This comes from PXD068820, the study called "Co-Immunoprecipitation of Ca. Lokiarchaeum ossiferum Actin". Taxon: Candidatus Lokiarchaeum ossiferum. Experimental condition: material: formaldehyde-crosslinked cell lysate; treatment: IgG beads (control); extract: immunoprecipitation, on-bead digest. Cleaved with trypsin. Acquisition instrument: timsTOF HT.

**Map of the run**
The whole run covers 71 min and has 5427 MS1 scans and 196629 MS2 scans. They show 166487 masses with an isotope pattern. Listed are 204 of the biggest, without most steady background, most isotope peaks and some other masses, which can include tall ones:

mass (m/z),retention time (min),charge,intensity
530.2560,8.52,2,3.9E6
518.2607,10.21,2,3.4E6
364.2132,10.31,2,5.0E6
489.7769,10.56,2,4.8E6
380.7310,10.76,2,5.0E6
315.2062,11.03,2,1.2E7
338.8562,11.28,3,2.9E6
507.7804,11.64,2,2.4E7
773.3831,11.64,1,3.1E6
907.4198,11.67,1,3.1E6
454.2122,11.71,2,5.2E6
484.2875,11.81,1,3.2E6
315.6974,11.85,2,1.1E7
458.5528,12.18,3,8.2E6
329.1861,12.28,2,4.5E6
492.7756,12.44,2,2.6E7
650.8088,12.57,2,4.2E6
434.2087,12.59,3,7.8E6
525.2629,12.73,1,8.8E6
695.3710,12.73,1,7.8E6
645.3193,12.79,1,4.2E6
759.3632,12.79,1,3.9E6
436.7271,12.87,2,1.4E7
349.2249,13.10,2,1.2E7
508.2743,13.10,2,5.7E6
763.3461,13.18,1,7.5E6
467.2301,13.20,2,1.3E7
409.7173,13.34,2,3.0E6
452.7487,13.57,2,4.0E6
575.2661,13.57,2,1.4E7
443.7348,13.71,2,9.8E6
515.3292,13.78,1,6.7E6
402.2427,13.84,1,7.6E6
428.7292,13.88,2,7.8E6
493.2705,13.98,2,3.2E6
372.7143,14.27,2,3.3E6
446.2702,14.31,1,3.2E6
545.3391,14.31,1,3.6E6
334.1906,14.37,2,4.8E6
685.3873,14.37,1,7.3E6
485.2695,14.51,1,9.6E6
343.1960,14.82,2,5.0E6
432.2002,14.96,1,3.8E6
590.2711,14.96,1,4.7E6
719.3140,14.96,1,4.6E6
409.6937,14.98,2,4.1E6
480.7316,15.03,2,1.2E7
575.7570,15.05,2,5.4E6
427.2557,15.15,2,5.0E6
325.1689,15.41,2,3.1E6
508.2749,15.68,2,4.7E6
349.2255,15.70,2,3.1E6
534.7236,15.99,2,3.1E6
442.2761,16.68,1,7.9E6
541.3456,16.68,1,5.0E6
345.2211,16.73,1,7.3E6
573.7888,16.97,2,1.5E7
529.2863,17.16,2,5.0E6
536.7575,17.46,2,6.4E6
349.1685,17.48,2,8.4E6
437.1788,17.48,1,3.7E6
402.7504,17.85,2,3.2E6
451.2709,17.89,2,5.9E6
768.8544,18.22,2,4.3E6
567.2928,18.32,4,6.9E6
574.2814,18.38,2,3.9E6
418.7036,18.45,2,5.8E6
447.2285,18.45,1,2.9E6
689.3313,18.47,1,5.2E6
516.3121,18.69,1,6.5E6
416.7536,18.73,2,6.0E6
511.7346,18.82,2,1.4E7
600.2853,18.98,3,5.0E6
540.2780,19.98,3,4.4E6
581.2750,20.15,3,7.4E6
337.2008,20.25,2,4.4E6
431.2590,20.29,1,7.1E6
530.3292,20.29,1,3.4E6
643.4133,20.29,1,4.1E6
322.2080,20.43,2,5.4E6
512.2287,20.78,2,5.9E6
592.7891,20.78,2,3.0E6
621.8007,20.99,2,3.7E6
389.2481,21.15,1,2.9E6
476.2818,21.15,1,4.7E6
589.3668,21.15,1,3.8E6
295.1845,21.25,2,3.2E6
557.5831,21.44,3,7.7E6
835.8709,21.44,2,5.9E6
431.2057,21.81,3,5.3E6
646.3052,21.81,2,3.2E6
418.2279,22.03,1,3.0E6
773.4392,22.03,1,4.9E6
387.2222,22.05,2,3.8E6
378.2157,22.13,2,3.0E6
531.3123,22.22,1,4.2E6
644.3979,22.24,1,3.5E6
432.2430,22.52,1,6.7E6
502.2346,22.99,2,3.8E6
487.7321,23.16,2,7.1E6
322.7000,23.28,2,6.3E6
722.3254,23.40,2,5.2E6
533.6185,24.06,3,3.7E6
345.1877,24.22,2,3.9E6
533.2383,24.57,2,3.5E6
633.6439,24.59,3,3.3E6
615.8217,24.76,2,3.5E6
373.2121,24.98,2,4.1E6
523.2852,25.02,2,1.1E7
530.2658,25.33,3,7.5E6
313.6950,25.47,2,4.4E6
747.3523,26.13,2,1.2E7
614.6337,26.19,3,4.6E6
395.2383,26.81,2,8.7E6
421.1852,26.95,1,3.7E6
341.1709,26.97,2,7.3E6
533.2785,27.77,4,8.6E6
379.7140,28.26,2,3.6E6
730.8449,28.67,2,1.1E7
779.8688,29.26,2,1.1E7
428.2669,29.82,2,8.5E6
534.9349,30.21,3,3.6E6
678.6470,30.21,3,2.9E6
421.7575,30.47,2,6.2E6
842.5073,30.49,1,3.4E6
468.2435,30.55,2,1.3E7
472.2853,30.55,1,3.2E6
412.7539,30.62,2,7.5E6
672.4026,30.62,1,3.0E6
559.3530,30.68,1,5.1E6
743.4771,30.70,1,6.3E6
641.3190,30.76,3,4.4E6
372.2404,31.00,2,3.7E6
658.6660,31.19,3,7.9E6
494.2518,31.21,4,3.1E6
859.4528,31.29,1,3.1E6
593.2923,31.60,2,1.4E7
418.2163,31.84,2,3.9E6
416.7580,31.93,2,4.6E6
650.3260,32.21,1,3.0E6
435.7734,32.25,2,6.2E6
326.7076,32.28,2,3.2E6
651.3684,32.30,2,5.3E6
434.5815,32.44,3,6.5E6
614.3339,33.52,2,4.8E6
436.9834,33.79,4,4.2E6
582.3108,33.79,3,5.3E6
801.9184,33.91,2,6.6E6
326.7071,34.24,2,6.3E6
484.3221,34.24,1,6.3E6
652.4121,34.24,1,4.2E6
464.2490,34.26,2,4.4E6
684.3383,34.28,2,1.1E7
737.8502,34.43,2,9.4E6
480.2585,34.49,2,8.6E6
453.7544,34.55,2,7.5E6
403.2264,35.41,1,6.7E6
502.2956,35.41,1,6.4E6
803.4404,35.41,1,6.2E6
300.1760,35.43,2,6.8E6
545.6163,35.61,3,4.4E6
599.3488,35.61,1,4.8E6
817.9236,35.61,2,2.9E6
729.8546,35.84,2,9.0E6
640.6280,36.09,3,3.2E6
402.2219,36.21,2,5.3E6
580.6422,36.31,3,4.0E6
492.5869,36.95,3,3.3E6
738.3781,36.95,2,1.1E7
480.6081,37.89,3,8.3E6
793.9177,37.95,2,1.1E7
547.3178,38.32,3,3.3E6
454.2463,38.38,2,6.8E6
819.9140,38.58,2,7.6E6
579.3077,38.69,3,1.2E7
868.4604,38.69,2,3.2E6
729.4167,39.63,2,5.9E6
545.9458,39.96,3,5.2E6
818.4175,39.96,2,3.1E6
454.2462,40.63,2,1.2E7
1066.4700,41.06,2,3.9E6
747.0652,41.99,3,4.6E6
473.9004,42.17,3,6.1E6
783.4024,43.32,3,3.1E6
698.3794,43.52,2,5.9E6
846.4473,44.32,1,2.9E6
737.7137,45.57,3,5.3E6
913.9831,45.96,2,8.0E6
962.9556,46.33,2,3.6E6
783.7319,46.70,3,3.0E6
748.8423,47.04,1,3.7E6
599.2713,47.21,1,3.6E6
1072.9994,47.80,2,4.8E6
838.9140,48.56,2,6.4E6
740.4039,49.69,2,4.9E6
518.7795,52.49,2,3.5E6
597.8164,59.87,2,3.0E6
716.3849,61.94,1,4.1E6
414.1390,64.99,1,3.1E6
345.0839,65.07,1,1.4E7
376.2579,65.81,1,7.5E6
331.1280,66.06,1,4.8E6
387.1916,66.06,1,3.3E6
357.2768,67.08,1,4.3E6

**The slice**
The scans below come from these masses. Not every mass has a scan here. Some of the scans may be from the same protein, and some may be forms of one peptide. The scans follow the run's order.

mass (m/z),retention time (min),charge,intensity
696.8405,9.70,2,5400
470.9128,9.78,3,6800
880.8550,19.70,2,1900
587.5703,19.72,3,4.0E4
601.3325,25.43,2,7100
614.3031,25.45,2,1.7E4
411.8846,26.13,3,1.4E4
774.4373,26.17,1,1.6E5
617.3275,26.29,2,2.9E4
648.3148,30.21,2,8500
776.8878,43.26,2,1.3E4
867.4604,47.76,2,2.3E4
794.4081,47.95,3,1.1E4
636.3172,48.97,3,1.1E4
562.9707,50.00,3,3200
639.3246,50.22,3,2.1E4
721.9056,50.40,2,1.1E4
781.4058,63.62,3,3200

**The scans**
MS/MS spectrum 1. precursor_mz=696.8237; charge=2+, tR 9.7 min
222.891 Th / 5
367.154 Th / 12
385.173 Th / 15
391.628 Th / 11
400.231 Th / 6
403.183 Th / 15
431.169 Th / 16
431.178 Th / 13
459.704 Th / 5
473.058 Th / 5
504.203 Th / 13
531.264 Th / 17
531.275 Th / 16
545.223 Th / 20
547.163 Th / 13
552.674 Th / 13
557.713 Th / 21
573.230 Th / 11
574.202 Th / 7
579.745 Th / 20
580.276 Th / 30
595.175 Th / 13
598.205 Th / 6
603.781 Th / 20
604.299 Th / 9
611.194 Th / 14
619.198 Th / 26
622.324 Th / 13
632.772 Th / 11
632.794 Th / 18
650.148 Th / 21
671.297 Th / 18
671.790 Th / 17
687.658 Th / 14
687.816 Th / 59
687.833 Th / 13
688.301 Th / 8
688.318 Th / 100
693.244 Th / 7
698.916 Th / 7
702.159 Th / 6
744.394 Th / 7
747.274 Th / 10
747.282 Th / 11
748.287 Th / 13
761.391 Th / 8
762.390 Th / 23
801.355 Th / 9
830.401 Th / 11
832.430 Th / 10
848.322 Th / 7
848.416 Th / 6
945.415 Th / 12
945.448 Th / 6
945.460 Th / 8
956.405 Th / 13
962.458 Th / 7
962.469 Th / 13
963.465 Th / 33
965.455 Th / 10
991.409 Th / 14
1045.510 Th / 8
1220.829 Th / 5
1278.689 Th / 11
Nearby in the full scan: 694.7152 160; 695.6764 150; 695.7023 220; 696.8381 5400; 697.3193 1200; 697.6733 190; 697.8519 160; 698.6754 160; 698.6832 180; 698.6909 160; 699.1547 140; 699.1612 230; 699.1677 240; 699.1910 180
Peak labels: 761.391 y6 | 848.416 y7 | 962.469 y8 | 531.275 y9++ | 431.178 b4 | 545.223 b5 | 747.282 b7 | 848.322 b8 | 400.231 y3-NH3 | 830.401 y7-H2O | 945.448 y8-NH3 | 580.276 y10-NH3++ | 403.183 a4 | 687.816 precursor-H2O++ | 688.301 precursor-NH3++
Ranking:
  ESDVNSDTQNRK - 99%
Source protein: HTH-type transcriptional regulator SgrR (NEF87_003045, A0ABY6HTK7)

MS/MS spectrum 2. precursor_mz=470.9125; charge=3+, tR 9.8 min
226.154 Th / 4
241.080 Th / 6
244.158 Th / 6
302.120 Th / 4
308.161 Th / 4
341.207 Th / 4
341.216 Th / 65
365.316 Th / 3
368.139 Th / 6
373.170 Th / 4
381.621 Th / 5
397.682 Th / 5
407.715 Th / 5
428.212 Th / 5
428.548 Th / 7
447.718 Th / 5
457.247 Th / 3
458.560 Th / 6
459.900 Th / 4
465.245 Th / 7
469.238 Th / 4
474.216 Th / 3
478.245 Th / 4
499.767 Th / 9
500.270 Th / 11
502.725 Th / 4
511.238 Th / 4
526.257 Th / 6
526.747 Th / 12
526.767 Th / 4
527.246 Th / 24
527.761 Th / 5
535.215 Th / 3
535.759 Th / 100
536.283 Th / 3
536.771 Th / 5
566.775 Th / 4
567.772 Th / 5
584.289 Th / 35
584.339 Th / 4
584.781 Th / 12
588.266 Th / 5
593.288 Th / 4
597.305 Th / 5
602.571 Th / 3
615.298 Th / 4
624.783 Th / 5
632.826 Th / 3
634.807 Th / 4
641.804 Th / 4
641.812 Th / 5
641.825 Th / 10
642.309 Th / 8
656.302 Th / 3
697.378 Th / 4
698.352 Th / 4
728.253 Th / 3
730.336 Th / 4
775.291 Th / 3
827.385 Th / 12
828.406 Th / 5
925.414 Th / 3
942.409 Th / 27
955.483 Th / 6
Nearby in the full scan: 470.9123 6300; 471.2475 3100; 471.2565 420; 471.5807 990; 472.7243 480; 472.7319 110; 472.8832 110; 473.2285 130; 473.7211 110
Peak labels: 341.216 y3 | 584.339 y5 | 407.715 y7++ | 593.288 y10++ | 641.812 y11++ | 428.212 y11+++ | 226.154 b2 | 597.305 b5 | 698.352 b6 | 827.385 b7 | 955.483 b8 | 478.245 b8++ | 535.759 b9++ | 584.289 b10++ | 584.781 y10-NH3++ | 469.238 b8-H2O++ | 526.747 b9-H2O++ | 527.246 b9-NH3++ | 465.245 precursor-NH3+++ | 373.170 internal EKD | 474.216 internal TEKD | 428.548 y11+++ 13C | 642.309 y11++ 13C
Ranking:
  KPQENTEKDPPK - 99%
Source protein: SHSP domain-containing protein (NEF87_001540, A0ABY6HP02)

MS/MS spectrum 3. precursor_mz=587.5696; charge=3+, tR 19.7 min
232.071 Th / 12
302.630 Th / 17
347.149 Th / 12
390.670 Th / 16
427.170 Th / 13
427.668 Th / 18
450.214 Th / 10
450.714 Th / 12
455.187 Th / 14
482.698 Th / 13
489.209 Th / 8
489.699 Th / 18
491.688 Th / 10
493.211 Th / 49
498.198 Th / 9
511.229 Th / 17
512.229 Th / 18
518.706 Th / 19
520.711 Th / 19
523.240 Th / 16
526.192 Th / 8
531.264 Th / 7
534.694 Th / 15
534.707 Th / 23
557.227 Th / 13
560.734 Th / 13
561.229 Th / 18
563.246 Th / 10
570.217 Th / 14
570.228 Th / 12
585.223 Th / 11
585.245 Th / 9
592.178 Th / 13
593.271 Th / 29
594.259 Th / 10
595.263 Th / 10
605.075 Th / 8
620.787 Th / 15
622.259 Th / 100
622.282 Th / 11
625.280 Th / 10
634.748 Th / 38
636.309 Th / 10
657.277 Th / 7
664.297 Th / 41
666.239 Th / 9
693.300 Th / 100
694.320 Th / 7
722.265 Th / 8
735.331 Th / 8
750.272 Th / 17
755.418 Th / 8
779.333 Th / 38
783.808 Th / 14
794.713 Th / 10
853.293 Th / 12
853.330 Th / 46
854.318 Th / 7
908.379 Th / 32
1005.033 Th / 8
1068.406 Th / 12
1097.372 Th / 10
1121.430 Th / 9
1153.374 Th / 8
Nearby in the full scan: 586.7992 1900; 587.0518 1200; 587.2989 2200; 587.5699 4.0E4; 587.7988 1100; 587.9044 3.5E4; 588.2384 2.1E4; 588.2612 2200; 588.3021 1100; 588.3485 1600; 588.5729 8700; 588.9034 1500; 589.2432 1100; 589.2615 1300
Peak labels: 493.211 y4 | 622.259 y5 | 693.300 y6 | 347.149 y6++ | 853.330 y7 | 427.170 y7++ | 491.688 y8++ | 783.808 y14++ | 593.271 b6 | 664.297 b7 | 779.333 b8 | 908.379 b9 | 1068.406 b10 | 534.707 b10++ | 570.228 b11++ | 634.748 b12++ | 750.272 b14++ | 302.630 y5-H2O++ | 1121.430 b11-H2O | 561.229 b11-H2O++ | 636.309 a7
Ranking:
  GHPDSVADEC(+57.02)AEAC(+57.02)SR - 99%
Source protein: S-adenosylmethionine synthase (NEF87_002542, A0ABY6HTQ9)

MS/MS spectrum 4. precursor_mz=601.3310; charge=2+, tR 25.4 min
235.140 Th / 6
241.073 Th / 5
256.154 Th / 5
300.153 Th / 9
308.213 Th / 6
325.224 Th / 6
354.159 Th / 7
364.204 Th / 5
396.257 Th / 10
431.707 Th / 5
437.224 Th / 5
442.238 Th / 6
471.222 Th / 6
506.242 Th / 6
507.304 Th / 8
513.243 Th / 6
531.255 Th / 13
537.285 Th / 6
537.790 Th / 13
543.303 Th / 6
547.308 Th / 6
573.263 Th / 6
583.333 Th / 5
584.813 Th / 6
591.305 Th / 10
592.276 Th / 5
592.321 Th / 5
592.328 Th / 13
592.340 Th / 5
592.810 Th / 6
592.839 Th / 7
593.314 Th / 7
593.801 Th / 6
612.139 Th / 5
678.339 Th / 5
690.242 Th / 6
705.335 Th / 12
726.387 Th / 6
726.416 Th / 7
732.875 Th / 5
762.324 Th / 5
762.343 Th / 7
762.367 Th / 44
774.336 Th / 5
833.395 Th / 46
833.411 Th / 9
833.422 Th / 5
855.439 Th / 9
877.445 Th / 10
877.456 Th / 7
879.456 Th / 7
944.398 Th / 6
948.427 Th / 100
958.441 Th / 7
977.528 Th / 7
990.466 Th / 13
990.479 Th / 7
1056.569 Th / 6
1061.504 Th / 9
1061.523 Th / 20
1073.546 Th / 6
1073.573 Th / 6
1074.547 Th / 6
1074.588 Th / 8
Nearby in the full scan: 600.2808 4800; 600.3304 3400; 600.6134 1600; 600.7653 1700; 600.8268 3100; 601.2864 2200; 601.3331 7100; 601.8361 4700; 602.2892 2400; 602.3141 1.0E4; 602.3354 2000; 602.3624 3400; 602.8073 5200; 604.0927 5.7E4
Peak labels: 547.308 y5 | 678.339 y6 | 877.445 y8 | 1073.573 y10 | 537.285 y10++ | 325.224 b3 | 396.257 b4 | 726.387 b7 | 855.439 b8 | 592.328 precursor-H2O++ | 592.810 precursor-NH3++ | 593.314 precursor-NH3++ 13C
Ranking:
  KPVAQMAELSK - 90%
Source protein: Carbamate kinase (NEF87_004674, A0ABY6I117)

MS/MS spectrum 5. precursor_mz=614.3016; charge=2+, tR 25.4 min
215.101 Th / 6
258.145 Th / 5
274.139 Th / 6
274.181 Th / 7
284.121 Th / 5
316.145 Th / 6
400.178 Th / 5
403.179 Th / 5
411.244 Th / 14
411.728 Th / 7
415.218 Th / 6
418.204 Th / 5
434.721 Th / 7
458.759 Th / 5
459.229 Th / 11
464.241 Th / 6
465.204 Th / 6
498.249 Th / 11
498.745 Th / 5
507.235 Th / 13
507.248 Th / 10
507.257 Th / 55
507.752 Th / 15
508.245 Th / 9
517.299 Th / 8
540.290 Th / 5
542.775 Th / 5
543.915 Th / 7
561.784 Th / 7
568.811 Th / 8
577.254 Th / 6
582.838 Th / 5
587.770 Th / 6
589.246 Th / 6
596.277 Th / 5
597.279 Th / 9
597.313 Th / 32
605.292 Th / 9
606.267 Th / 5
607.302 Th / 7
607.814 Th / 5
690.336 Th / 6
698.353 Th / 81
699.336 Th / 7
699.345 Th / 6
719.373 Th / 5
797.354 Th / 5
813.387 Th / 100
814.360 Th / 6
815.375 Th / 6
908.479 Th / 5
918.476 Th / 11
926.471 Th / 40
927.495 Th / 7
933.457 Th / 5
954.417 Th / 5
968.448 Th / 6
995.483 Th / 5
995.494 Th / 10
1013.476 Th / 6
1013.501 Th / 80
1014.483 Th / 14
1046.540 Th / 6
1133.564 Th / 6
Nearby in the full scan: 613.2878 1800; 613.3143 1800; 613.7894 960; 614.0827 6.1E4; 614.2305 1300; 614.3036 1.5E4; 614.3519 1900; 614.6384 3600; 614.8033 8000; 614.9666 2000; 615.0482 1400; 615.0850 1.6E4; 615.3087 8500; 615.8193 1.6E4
Peak labels: 411.244 y3 | 540.290 y4 | 597.313 y5 | 698.353 y6 | 813.387 y7 | 926.471 y8 | 1013.501 y9 | 507.257 y9++ | 215.101 b2 | 415.218 b4 | 954.417 b9 | 995.494 y9-H2O | 498.249 y9-H2O++ | 498.745 y9-NH3++ | 284.121 b3-H2O | 274.139 a3 | 605.292 precursor-H2O++
Ranking:
  DVSLDTGEHVR - 99%
Source protein: GTP-binding protein (NEF87_002639, A0ABY6HUX2)

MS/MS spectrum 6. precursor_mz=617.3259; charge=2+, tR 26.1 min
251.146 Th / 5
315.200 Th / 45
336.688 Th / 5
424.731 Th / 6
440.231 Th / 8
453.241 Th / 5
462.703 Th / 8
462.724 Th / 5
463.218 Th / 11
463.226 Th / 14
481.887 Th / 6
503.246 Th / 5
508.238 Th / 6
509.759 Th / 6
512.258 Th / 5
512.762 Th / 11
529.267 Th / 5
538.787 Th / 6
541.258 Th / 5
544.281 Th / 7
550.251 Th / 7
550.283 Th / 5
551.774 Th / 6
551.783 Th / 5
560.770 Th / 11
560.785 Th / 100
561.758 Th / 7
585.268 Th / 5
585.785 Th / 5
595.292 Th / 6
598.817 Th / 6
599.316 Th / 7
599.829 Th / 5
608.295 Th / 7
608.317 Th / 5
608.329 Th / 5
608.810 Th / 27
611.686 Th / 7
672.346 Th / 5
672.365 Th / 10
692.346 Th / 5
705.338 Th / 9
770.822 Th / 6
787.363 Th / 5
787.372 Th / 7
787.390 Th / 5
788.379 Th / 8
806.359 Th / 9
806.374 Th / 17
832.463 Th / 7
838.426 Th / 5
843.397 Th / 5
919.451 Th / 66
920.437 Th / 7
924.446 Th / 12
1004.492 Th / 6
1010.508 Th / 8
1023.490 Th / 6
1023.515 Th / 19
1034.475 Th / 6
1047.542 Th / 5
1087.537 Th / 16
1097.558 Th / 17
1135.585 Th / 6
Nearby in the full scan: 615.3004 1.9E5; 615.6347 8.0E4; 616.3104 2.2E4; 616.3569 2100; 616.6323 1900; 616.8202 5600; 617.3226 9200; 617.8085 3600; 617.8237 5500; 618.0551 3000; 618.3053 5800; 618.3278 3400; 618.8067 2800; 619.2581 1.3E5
Peak labels: 315.200 y3 | 672.365 y6 | 336.688 y6++ | 787.390 y7 | 924.446 y8 | 462.724 y8++ | 1023.515 y9 | 512.258 y9++ | 560.785 y10++ | 919.451 b8 | 1087.537 b10 | 544.281 b10++ | 503.246 y9-H2O++ | 551.783 y10-H2O++ | 608.317 precursor-H2O++ | 608.810 precursor-NH3++
Ranking:
  IPVHDEIDPAK - 99%
Source protein: SHSP domain-containing protein (NEF87_001540, A0ABY6HP02)

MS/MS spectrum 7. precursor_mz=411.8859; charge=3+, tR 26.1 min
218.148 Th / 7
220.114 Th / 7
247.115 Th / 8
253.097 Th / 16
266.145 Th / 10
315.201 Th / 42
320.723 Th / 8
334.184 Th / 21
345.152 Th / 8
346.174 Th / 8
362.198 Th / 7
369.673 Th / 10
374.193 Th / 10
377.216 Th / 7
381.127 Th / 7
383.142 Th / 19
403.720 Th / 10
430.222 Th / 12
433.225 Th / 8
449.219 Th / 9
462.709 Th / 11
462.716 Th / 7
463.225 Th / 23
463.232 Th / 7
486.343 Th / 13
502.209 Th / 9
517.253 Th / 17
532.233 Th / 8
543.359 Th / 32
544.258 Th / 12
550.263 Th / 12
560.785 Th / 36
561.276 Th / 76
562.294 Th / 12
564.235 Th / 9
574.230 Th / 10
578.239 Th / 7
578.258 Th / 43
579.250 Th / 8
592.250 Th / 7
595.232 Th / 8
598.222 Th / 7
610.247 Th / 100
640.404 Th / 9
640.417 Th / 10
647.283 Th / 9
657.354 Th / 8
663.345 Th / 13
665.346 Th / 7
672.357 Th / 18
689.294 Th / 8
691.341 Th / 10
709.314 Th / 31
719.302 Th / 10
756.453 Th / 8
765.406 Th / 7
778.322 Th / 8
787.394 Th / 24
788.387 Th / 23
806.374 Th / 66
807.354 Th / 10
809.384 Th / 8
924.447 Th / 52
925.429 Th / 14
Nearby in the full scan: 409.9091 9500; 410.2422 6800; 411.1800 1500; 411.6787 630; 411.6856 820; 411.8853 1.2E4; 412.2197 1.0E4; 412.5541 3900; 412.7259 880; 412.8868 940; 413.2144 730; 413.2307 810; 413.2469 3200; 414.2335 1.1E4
Same neutral mass as scan 6, in a different charge state and at about the same time. The peaks in common include that scan's y3, y6, y7, y8, y8++ and y10++.
Peak labels: 218.148 y2 | 315.201 y3 | 430.222 y4 | 672.357 y6 | 787.394 y7 | 924.447 y8 | 462.716 y8++ | 560.785 y10++ | 374.193 y10+++ | 562.294 b5 | 691.341 b6 | 346.174 b6++ | 663.345 a6 | 334.184 internal PVH | 578.258 internal PVHDE
Ranking:
  IPVHDEIDPAK - 99%
Source protein: SHSP domain-containing protein (NEF87_001540, A0ABY6HP02)

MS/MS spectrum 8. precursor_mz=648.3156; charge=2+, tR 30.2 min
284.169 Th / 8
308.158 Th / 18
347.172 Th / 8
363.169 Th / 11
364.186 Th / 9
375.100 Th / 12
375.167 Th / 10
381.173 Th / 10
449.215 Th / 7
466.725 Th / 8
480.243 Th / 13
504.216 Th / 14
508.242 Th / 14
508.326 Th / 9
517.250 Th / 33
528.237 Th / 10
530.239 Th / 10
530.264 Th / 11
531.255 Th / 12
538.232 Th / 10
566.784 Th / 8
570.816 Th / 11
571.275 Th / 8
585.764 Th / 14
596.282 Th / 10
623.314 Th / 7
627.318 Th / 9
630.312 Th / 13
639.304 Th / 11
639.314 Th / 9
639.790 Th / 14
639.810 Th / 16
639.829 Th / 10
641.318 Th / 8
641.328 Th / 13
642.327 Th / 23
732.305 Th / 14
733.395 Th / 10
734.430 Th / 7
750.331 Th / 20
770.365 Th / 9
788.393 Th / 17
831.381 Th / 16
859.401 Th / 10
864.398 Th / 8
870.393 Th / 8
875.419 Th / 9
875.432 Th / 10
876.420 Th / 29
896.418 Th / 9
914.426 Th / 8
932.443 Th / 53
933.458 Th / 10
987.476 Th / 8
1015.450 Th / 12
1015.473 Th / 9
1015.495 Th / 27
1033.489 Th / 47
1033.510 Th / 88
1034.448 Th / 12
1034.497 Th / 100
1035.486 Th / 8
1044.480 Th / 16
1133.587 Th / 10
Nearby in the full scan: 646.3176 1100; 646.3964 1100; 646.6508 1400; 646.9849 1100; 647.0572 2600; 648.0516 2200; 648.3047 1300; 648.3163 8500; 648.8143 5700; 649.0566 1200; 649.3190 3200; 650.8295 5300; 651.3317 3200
Peak labels: 284.169 y2 | 528.237 y4 | 641.328 y5 | 788.393 y6 | 875.419 y7 | 932.443 y8 | 466.725 y8++ | 1033.489 y9 | 517.250 y9++ | 566.784 y10++ | 364.186 b3 | 508.242 b5 | 623.314 y5-H2O | 914.426 y8-H2O | 1015.495 y9-H2O | 480.243 a5 | 639.314 precursor-H2O++ | 639.810 precursor-NH3++
Ranking:
  YVTGSFIEDHK - 99%
Source protein: GTP-binding protein (NEF87_002639, A0ABY6HUX2)

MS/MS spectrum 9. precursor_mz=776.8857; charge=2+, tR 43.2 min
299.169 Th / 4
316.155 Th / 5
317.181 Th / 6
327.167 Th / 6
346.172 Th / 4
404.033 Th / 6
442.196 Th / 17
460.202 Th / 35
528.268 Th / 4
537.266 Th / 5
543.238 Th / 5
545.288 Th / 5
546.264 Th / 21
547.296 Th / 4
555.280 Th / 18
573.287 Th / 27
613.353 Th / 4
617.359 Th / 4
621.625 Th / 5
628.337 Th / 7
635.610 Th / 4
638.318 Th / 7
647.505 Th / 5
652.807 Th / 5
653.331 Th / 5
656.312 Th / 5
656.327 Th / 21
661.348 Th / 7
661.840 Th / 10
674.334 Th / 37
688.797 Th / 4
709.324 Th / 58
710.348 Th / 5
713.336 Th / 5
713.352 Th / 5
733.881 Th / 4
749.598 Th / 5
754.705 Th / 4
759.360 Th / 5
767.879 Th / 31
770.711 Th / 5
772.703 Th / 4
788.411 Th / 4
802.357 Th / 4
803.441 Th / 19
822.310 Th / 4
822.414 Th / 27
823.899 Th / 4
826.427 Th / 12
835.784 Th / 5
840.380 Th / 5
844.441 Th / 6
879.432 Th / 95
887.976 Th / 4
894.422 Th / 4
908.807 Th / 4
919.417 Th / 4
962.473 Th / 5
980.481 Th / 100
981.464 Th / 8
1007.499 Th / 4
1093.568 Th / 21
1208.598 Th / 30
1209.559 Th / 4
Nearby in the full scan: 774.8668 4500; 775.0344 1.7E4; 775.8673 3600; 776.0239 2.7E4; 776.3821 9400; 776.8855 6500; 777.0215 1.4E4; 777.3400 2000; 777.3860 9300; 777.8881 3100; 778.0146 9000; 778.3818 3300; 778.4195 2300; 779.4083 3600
Peak labels: 546.264 y4 | 709.324 y5 | 822.414 y6 | 879.432 y7 | 980.481 y8 | 1093.568 y9 | 547.296 y9++ | 1208.598 y10 | 661.348 y11++ | 460.202 b5 | 573.287 b6 | 674.334 b7 | 844.441 b9 | 1007.499 b10 | 962.473 y8-H2O | 327.167 b4-H2O | 442.196 b5-H2O | 555.280 b6-H2O | 656.327 b7-H2O | 713.352 b8-H2O | 826.427 b9-H2O | 767.879 precursor-H2O++
Ranking:
  SGSIDLTGLYNQER - 99%
Source protein: S-adenosylmethionine synthase (NEF87_002542, A0ABY6HTQ9)

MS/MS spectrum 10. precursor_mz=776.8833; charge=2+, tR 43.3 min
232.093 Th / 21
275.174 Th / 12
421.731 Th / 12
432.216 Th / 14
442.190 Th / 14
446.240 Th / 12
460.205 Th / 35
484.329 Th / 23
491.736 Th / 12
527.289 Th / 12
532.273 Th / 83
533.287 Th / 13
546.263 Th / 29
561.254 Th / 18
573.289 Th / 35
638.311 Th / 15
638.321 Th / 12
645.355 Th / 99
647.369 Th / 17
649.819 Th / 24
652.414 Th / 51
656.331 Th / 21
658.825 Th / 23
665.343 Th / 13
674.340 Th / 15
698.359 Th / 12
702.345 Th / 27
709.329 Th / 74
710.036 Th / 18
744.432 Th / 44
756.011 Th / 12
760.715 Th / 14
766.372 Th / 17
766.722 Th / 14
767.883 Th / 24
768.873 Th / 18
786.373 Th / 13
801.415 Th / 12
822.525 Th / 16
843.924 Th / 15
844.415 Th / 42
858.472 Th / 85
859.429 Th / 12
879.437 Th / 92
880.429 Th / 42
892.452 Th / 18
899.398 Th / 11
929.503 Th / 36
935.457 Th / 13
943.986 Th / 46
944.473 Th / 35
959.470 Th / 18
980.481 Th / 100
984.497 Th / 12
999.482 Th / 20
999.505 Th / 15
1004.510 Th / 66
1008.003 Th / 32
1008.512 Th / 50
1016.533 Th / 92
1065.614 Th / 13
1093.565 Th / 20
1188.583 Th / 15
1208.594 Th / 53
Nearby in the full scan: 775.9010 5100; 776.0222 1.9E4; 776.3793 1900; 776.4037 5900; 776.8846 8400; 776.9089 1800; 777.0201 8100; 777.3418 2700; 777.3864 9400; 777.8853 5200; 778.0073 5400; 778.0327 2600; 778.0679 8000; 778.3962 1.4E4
Same precursor as scan 9 and at about the same time. Recurring here: scan 9's b6, b7, y4, y5, y7, y8, y9 and y10.
Peak labels: 432.216 y3 | 546.263 y4 | 709.329 y5 | 879.437 y7 | 980.481 y8 | 1093.565 y9 | 1208.594 y10 | 232.093 b3 | 460.205 b5 | 573.289 b6 | 674.340 b7 | 442.190 b5-H2O | 656.331 b7-H2O | 767.883 precursor-H2O++
Ranking:
  SGSIDLTGLYNQER - 99%
Source protein: S-adenosylmethionine synthase (NEF87_002542, A0ABY6HTQ9)

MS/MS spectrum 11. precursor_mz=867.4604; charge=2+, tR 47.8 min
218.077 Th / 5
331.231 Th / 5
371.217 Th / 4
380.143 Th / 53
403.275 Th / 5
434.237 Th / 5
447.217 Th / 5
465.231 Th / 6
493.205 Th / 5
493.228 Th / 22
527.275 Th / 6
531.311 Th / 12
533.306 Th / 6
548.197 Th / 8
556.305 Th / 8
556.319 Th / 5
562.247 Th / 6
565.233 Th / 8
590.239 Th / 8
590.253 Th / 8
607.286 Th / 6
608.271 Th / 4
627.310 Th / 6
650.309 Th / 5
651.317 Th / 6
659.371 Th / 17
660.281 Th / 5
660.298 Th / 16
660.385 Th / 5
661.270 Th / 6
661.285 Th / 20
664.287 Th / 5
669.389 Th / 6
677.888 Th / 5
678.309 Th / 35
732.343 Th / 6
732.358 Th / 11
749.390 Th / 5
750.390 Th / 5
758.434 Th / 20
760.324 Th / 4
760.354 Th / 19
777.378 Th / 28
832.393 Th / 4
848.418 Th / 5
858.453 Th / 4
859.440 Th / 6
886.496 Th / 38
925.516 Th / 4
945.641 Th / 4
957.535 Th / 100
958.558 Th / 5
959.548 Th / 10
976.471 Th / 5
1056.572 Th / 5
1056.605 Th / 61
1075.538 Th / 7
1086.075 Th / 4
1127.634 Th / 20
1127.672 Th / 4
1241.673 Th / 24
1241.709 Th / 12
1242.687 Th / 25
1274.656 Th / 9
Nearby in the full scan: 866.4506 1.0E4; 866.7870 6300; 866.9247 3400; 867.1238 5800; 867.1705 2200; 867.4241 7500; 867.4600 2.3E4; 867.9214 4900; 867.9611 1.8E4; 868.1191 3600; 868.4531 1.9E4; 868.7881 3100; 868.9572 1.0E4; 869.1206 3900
Peak labels: 331.231 y3 | 531.311 y5 | 659.371 y6 | 758.434 y7 | 886.496 y8 | 957.535 y9 | 1056.605 y10 | 1127.634 y11 | 1241.673 y12 | 677.888 y13++ | 380.143 b3 | 493.228 b4 | 678.309 b6 | 777.378 b7 | 848.418 b8 | 976.471 b9 | 1075.538 b10 | 590.239 b5-NH3 | 660.298 b6-H2O | 661.285 b6-NH3 | 760.354 b7-NH3 | 465.231 a4 | 650.309 a6 | 858.453 precursor-H2O++ | 1242.687 y12 13C
Ranking:
  SEYINAVAQVQEAALK - 99%
Source protein: S-adenosylmethionine synthase (NEF87_002542, A0ABY6HTQ9)

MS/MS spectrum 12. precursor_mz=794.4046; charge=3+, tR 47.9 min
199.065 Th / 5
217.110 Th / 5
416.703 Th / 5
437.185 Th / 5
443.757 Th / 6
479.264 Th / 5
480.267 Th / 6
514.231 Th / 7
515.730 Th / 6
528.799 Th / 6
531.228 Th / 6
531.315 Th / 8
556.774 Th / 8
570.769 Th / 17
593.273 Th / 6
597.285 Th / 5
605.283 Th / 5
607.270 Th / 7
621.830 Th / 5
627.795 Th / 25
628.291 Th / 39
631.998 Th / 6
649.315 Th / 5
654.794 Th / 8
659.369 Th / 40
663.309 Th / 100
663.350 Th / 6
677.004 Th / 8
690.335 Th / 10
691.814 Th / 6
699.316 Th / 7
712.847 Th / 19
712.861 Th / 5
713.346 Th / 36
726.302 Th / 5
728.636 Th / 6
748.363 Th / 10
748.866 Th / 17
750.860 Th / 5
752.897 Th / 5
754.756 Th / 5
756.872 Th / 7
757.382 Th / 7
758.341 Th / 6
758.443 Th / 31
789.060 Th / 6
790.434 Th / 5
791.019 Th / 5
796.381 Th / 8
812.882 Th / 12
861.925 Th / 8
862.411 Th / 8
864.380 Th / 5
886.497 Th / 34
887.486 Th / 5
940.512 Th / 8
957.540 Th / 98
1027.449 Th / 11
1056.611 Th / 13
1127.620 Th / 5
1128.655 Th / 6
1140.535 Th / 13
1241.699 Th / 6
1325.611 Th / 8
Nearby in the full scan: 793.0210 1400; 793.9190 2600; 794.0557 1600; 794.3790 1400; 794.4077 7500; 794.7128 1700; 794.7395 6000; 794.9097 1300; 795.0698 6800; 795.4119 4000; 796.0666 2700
Relative to scan 11, this peptide measures about 647.29 Da heavier. Shared peaks include scan 11's y5, y6, y7, y8, y9, y10, y11 and y12. Moved by the same mass: scan 11's b3 to 1027.449 (b8 here), b4 to 1140.535 (b9 here), b6 to 1325.611 (b11 here).
Peak labels: 531.315 y5 | 659.369 y6 | 758.443 y7 | 886.497 y8 | 443.757 y8++ | 957.540 y9 | 479.264 y9++ | 1056.611 y10 | 528.799 y10++ | 1127.620 y11 | 1241.699 y12 | 864.380 b7 | 1027.449 b8 | 514.231 b8++ | 1140.535 b9 | 570.769 b9++ | 627.795 b10++ | 1325.611 b11 | 663.309 b11++ | 712.847 b12++ | 748.363 b13++ | 861.925 b15++ | 940.512 y9-NH3 | 654.794 b11-NH3++ | 628.291 b10++ 13C | 748.866 b13++ 13C
Ranking:
  YVNDRSEYINAVAQVQEAALK - 99%
Source protein: S-adenosylmethionine synthase (NEF87_002542, A0ABY6HTQ9)

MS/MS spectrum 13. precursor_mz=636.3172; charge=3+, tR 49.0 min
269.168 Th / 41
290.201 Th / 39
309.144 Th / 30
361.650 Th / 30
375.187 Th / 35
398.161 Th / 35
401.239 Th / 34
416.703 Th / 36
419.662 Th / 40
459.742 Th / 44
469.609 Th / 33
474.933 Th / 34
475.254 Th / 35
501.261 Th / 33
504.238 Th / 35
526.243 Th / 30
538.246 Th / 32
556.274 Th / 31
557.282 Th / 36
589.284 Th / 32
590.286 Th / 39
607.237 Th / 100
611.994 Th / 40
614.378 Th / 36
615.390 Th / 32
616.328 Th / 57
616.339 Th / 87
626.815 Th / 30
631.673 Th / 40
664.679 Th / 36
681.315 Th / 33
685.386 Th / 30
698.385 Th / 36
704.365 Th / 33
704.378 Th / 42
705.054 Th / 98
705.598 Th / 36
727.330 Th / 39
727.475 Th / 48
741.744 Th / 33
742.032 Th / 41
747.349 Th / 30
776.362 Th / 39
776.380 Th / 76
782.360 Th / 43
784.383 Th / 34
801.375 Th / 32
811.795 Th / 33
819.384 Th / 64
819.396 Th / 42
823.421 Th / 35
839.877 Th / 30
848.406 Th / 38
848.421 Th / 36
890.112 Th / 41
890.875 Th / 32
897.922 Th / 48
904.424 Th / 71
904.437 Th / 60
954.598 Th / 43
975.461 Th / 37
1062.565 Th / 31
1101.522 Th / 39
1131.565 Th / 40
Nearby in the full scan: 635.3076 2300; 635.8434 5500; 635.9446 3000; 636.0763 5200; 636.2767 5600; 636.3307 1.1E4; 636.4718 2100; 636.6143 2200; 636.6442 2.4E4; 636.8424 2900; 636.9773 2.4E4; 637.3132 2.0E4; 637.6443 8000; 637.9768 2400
Peak labels: 616.339 y6 | 776.380 y7 | 904.437 y9 | 975.461 y10 | 681.315 y14++ | 475.254 b4 | 704.365 b7 | 819.384 b8 | 1131.565 b12 | 801.375 b8-H2O
Ranking:
  VLDFAGTDLAGAC(+57.02)GLANNK - 90%
Source protein: Translation initiation factor 6 (eif6, A0ABY6HMY7)

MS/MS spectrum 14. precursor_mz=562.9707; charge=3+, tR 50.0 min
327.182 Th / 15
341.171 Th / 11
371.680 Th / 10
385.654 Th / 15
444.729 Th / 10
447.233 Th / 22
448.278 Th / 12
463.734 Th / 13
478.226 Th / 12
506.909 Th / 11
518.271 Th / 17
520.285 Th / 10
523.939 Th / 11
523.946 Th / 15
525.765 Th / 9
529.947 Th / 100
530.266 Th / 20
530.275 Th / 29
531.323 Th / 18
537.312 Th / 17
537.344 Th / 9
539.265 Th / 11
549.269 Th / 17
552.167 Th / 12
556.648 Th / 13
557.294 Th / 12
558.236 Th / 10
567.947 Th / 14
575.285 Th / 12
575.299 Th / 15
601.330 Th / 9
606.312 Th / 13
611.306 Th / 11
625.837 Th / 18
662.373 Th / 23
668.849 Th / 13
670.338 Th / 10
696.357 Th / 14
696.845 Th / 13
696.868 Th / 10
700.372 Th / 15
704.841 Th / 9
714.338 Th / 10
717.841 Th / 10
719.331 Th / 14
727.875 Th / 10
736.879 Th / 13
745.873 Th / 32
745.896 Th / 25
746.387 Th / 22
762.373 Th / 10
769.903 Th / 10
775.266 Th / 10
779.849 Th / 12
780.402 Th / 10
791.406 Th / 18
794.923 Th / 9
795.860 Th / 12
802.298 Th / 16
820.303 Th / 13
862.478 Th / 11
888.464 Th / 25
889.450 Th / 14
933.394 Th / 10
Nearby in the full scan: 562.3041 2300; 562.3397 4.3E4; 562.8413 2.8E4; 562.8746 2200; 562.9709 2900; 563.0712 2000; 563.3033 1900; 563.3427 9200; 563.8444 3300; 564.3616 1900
Peak labels: 531.323 y4 | 662.373 y5 | 791.406 y6 | 888.464 y7 | 444.729 y7++ | 518.271 y8++ | 611.306 y10++ | 696.357 y12++ | 745.896 y13++ | 529.947 y14+++ | 537.344 b6 | 736.879 y13-H2O++ | 762.373 b14-NH3++ | 557.294 precursor-NH3+++
Ranking:
  VPVGLADFPEMVERK - 99%
Source protein: S-adenosylmethionine synthase (NEF87_002542, A0ABY6HTQ9)

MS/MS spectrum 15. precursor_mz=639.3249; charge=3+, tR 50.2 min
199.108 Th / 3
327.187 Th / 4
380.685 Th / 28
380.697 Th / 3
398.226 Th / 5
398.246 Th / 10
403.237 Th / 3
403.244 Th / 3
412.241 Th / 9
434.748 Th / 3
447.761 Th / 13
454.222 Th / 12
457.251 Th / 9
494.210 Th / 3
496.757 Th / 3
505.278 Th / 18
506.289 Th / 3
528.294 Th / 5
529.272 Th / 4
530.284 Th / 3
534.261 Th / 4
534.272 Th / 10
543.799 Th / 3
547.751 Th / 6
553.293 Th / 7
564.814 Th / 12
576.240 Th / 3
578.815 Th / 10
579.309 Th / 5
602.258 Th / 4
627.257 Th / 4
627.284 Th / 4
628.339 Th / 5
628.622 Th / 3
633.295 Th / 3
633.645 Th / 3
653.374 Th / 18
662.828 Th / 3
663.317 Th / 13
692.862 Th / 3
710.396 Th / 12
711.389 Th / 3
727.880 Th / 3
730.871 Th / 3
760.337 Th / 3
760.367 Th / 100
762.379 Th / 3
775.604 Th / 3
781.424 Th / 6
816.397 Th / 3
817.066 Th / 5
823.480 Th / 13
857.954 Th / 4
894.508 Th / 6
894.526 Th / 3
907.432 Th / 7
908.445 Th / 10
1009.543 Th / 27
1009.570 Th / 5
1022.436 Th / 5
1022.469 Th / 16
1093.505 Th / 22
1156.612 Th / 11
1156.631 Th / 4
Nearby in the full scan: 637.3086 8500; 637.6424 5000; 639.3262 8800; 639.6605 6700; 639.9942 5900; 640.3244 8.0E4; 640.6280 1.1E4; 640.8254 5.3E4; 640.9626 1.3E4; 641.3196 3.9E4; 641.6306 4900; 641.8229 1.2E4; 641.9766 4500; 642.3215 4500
Peak labels: 403.237 y3 | 534.272 y4 | 663.317 y5 | 760.367 y6 | 380.685 y6++ | 907.432 y7 | 454.222 y7++ | 1022.469 y8 | 1093.505 y9 | 857.954 y15++ | 457.251 b4 | 653.374 b6 | 327.187 b6++ | 710.396 b7 | 823.480 b8 | 412.241 b8++ | 894.508 b9 | 447.761 b9++ | 1009.543 b10 | 505.278 b10++ | 1156.612 b11 | 578.815 b11++ | 496.757 b10-NH3++ | 633.645 precursor-NH3+++
Ranking:
  SNRVPVGLADFPEMVER - 99%
Source protein: S-adenosylmethionine synthase (NEF87_002542, A0ABY6HTQ9)

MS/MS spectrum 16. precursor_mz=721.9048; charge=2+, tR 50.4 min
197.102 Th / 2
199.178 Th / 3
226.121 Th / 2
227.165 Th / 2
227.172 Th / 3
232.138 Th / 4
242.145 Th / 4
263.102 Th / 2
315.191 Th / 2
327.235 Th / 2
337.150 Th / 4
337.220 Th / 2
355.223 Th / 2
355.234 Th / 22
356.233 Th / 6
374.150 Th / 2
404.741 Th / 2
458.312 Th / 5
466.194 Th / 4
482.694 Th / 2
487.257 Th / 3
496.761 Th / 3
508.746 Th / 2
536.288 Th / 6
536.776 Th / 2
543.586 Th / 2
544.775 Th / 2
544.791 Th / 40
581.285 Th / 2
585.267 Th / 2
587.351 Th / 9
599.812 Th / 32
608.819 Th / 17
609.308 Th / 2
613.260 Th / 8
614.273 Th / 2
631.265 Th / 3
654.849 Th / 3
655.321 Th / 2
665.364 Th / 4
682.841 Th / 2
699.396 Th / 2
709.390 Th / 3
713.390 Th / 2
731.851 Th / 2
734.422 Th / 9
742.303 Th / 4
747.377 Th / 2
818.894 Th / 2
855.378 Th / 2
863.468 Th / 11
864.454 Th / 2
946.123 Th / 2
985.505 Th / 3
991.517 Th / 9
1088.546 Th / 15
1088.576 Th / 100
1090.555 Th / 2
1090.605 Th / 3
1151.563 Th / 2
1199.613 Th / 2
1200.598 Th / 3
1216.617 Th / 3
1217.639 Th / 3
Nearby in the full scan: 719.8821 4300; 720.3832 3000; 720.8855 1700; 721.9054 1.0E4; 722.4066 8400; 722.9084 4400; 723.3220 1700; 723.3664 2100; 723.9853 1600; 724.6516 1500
Peak labels: 232.138 y2 | 458.312 y4 | 587.351 y5 | 734.422 y6 | 863.468 y7 | 991.517 y8 | 1088.576 y9 | 544.791 y9++ | 1216.617 y10 | 608.819 y10++ | 665.364 y11++ | 227.172 b2 | 355.234 b3 | 709.390 b6 | 985.505 b8 | 487.257 y8-H2O++ | 1199.613 y10-NH3 | 599.812 y10-H2O++ | 337.220 b3-H2O | 199.178 a2 | 327.235 a3 | 713.390 precursor-NH3++
Ranking:
  ILQPQEFEIIGR - 99%
Source protein: S-adenosylmethionine synthase (NEF87_002542, A0ABY6HTQ9)

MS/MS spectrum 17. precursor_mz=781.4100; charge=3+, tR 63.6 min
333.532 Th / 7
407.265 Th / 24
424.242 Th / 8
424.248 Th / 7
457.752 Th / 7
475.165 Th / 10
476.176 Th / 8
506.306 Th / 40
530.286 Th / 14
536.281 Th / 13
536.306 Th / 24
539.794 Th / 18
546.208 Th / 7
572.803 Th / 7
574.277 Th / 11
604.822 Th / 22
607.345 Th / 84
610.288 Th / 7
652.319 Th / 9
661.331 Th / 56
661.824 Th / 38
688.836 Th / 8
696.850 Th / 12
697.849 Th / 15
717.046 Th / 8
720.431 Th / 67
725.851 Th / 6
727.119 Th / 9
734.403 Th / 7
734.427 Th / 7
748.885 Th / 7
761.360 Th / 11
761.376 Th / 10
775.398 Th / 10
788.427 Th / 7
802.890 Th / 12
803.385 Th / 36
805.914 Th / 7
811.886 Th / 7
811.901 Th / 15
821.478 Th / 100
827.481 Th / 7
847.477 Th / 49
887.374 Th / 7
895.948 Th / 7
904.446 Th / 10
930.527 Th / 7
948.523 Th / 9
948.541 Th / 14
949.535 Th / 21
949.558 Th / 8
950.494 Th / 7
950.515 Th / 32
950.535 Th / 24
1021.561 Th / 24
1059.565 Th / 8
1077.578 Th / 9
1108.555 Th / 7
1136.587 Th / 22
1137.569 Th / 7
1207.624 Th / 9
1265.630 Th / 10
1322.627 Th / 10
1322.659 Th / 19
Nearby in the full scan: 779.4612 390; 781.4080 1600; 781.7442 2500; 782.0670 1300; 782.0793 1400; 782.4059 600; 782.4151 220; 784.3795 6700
Peak labels: 407.265 y3 | 536.306 y4 | 607.345 y5 | 720.431 y6 | 821.478 y7 | 950.515 y8 | 1021.561 y9 | 1136.587 y10 | 1265.630 y11 | 697.849 y12++ | 506.306 b5 | 734.403 b7 | 847.477 b8 | 424.248 b8++ | 948.541 b9 | 1077.578 b10 | 661.331 b12++ | 696.850 b13++ | 761.360 b14++ | 811.886 b15++ | 688.836 y12-H2O++ | 930.527 b9-H2O | 1059.565 b10-H2O | 530.286 b10-H2O++ | 652.319 b12-H2O++ | 802.890 b15-H2O++ | 775.398 precursor-H2O+++ | 475.165 internal TEED
Ranking:
  GVIVHPMITEEDAETIAEFLK - 99%
Source protein: Translation initiation factor 6 (eif6, A0ABY6HMY7)

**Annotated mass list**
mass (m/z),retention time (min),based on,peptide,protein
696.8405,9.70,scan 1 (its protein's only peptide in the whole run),ESDVNSDTQNRK,HTH-type transcriptional regulator SgrR (A0ABY6HTK7) (rests on one peptide)
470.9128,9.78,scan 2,KPQENTEKDPPK,SHSP domain-containing protein (A0ABY6HP02)
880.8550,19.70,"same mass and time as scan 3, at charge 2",GHPDSVADEC(+57.02)AEAC(+57.02)SR,S-adenosylmethionine synthase (A0ABY6HTQ9)
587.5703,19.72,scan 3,GHPDSVADEC(+57.02)AEAC(+57.02)SR,S-adenosylmethionine synthase (A0ABY6HTQ9)
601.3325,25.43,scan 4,KPVAQMAELSK,Carbamate kinase (A0ABY6I117)
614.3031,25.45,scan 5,DVSLDTGEHVR,GTP-binding protein (A0ABY6HUX2)
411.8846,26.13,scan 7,IPVHDEIDPAK,SHSP domain-containing protein (A0ABY6HP02)
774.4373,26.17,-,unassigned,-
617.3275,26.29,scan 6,IPVHDEIDPAK,SHSP domain-containing protein (A0ABY6HP02)
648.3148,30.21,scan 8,YVTGSFIEDHK,GTP-binding protein (A0ABY6HUX2)
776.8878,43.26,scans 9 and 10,SGSIDLTGLYNQER,S-adenosylmethionine synthase (A0ABY6HTQ9)
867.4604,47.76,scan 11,SEYINAVAQVQEAALK,S-adenosylmethionine synthase (A0ABY6HTQ9)
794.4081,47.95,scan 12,YVNDRSEYINAVAQVQEAALK,S-adenosylmethionine synthase (A0ABY6HTQ9)
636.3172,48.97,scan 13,VLDFAGTDLAGAC(+57.02)GLANNK,eif6
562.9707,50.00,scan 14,VPVGLADFPEMVERK,S-adenosylmethionine synthase (A0ABY6HTQ9)
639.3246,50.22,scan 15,SNRVPVGLADFPEMVER,S-adenosylmethionine synthase (A0ABY6HTQ9)
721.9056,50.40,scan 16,ILQPQEFEIIGR,S-adenosylmethionine synthase (A0ABY6HTQ9)
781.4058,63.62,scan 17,GVIVHPMITEEDAETIAEFLK,eif6

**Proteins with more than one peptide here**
- Scans 2, 6 and 7: 2 peptides of SHSP domain-containing protein (NEF87_001540, A0ABY6HP02). These scans cover residues 66-77 and 97-107 of its 135 residues.
- Scans 3, 9, 10, 11, 12, 14, 15 and 16: 7 peptides of S-adenosylmethionine synthase (NEF87_002542, A0ABY6HTQ9). These scans cover residues 7-24, 27-42, 79-90, 139-152 and 226-246 of its 408 residues.
- Scans 5 and 8: 2 peptides of GTP-binding protein (NEF87_002639, A0ABY6HUX2). These scans cover residues 26-36 and 47-57 of its 175 residues.
- Scans 13 and 17: 2 peptides of Translation initiation factor 6 (eif6, A0ABY6HMY7). These scans cover residues 138-177 of its 224 residues.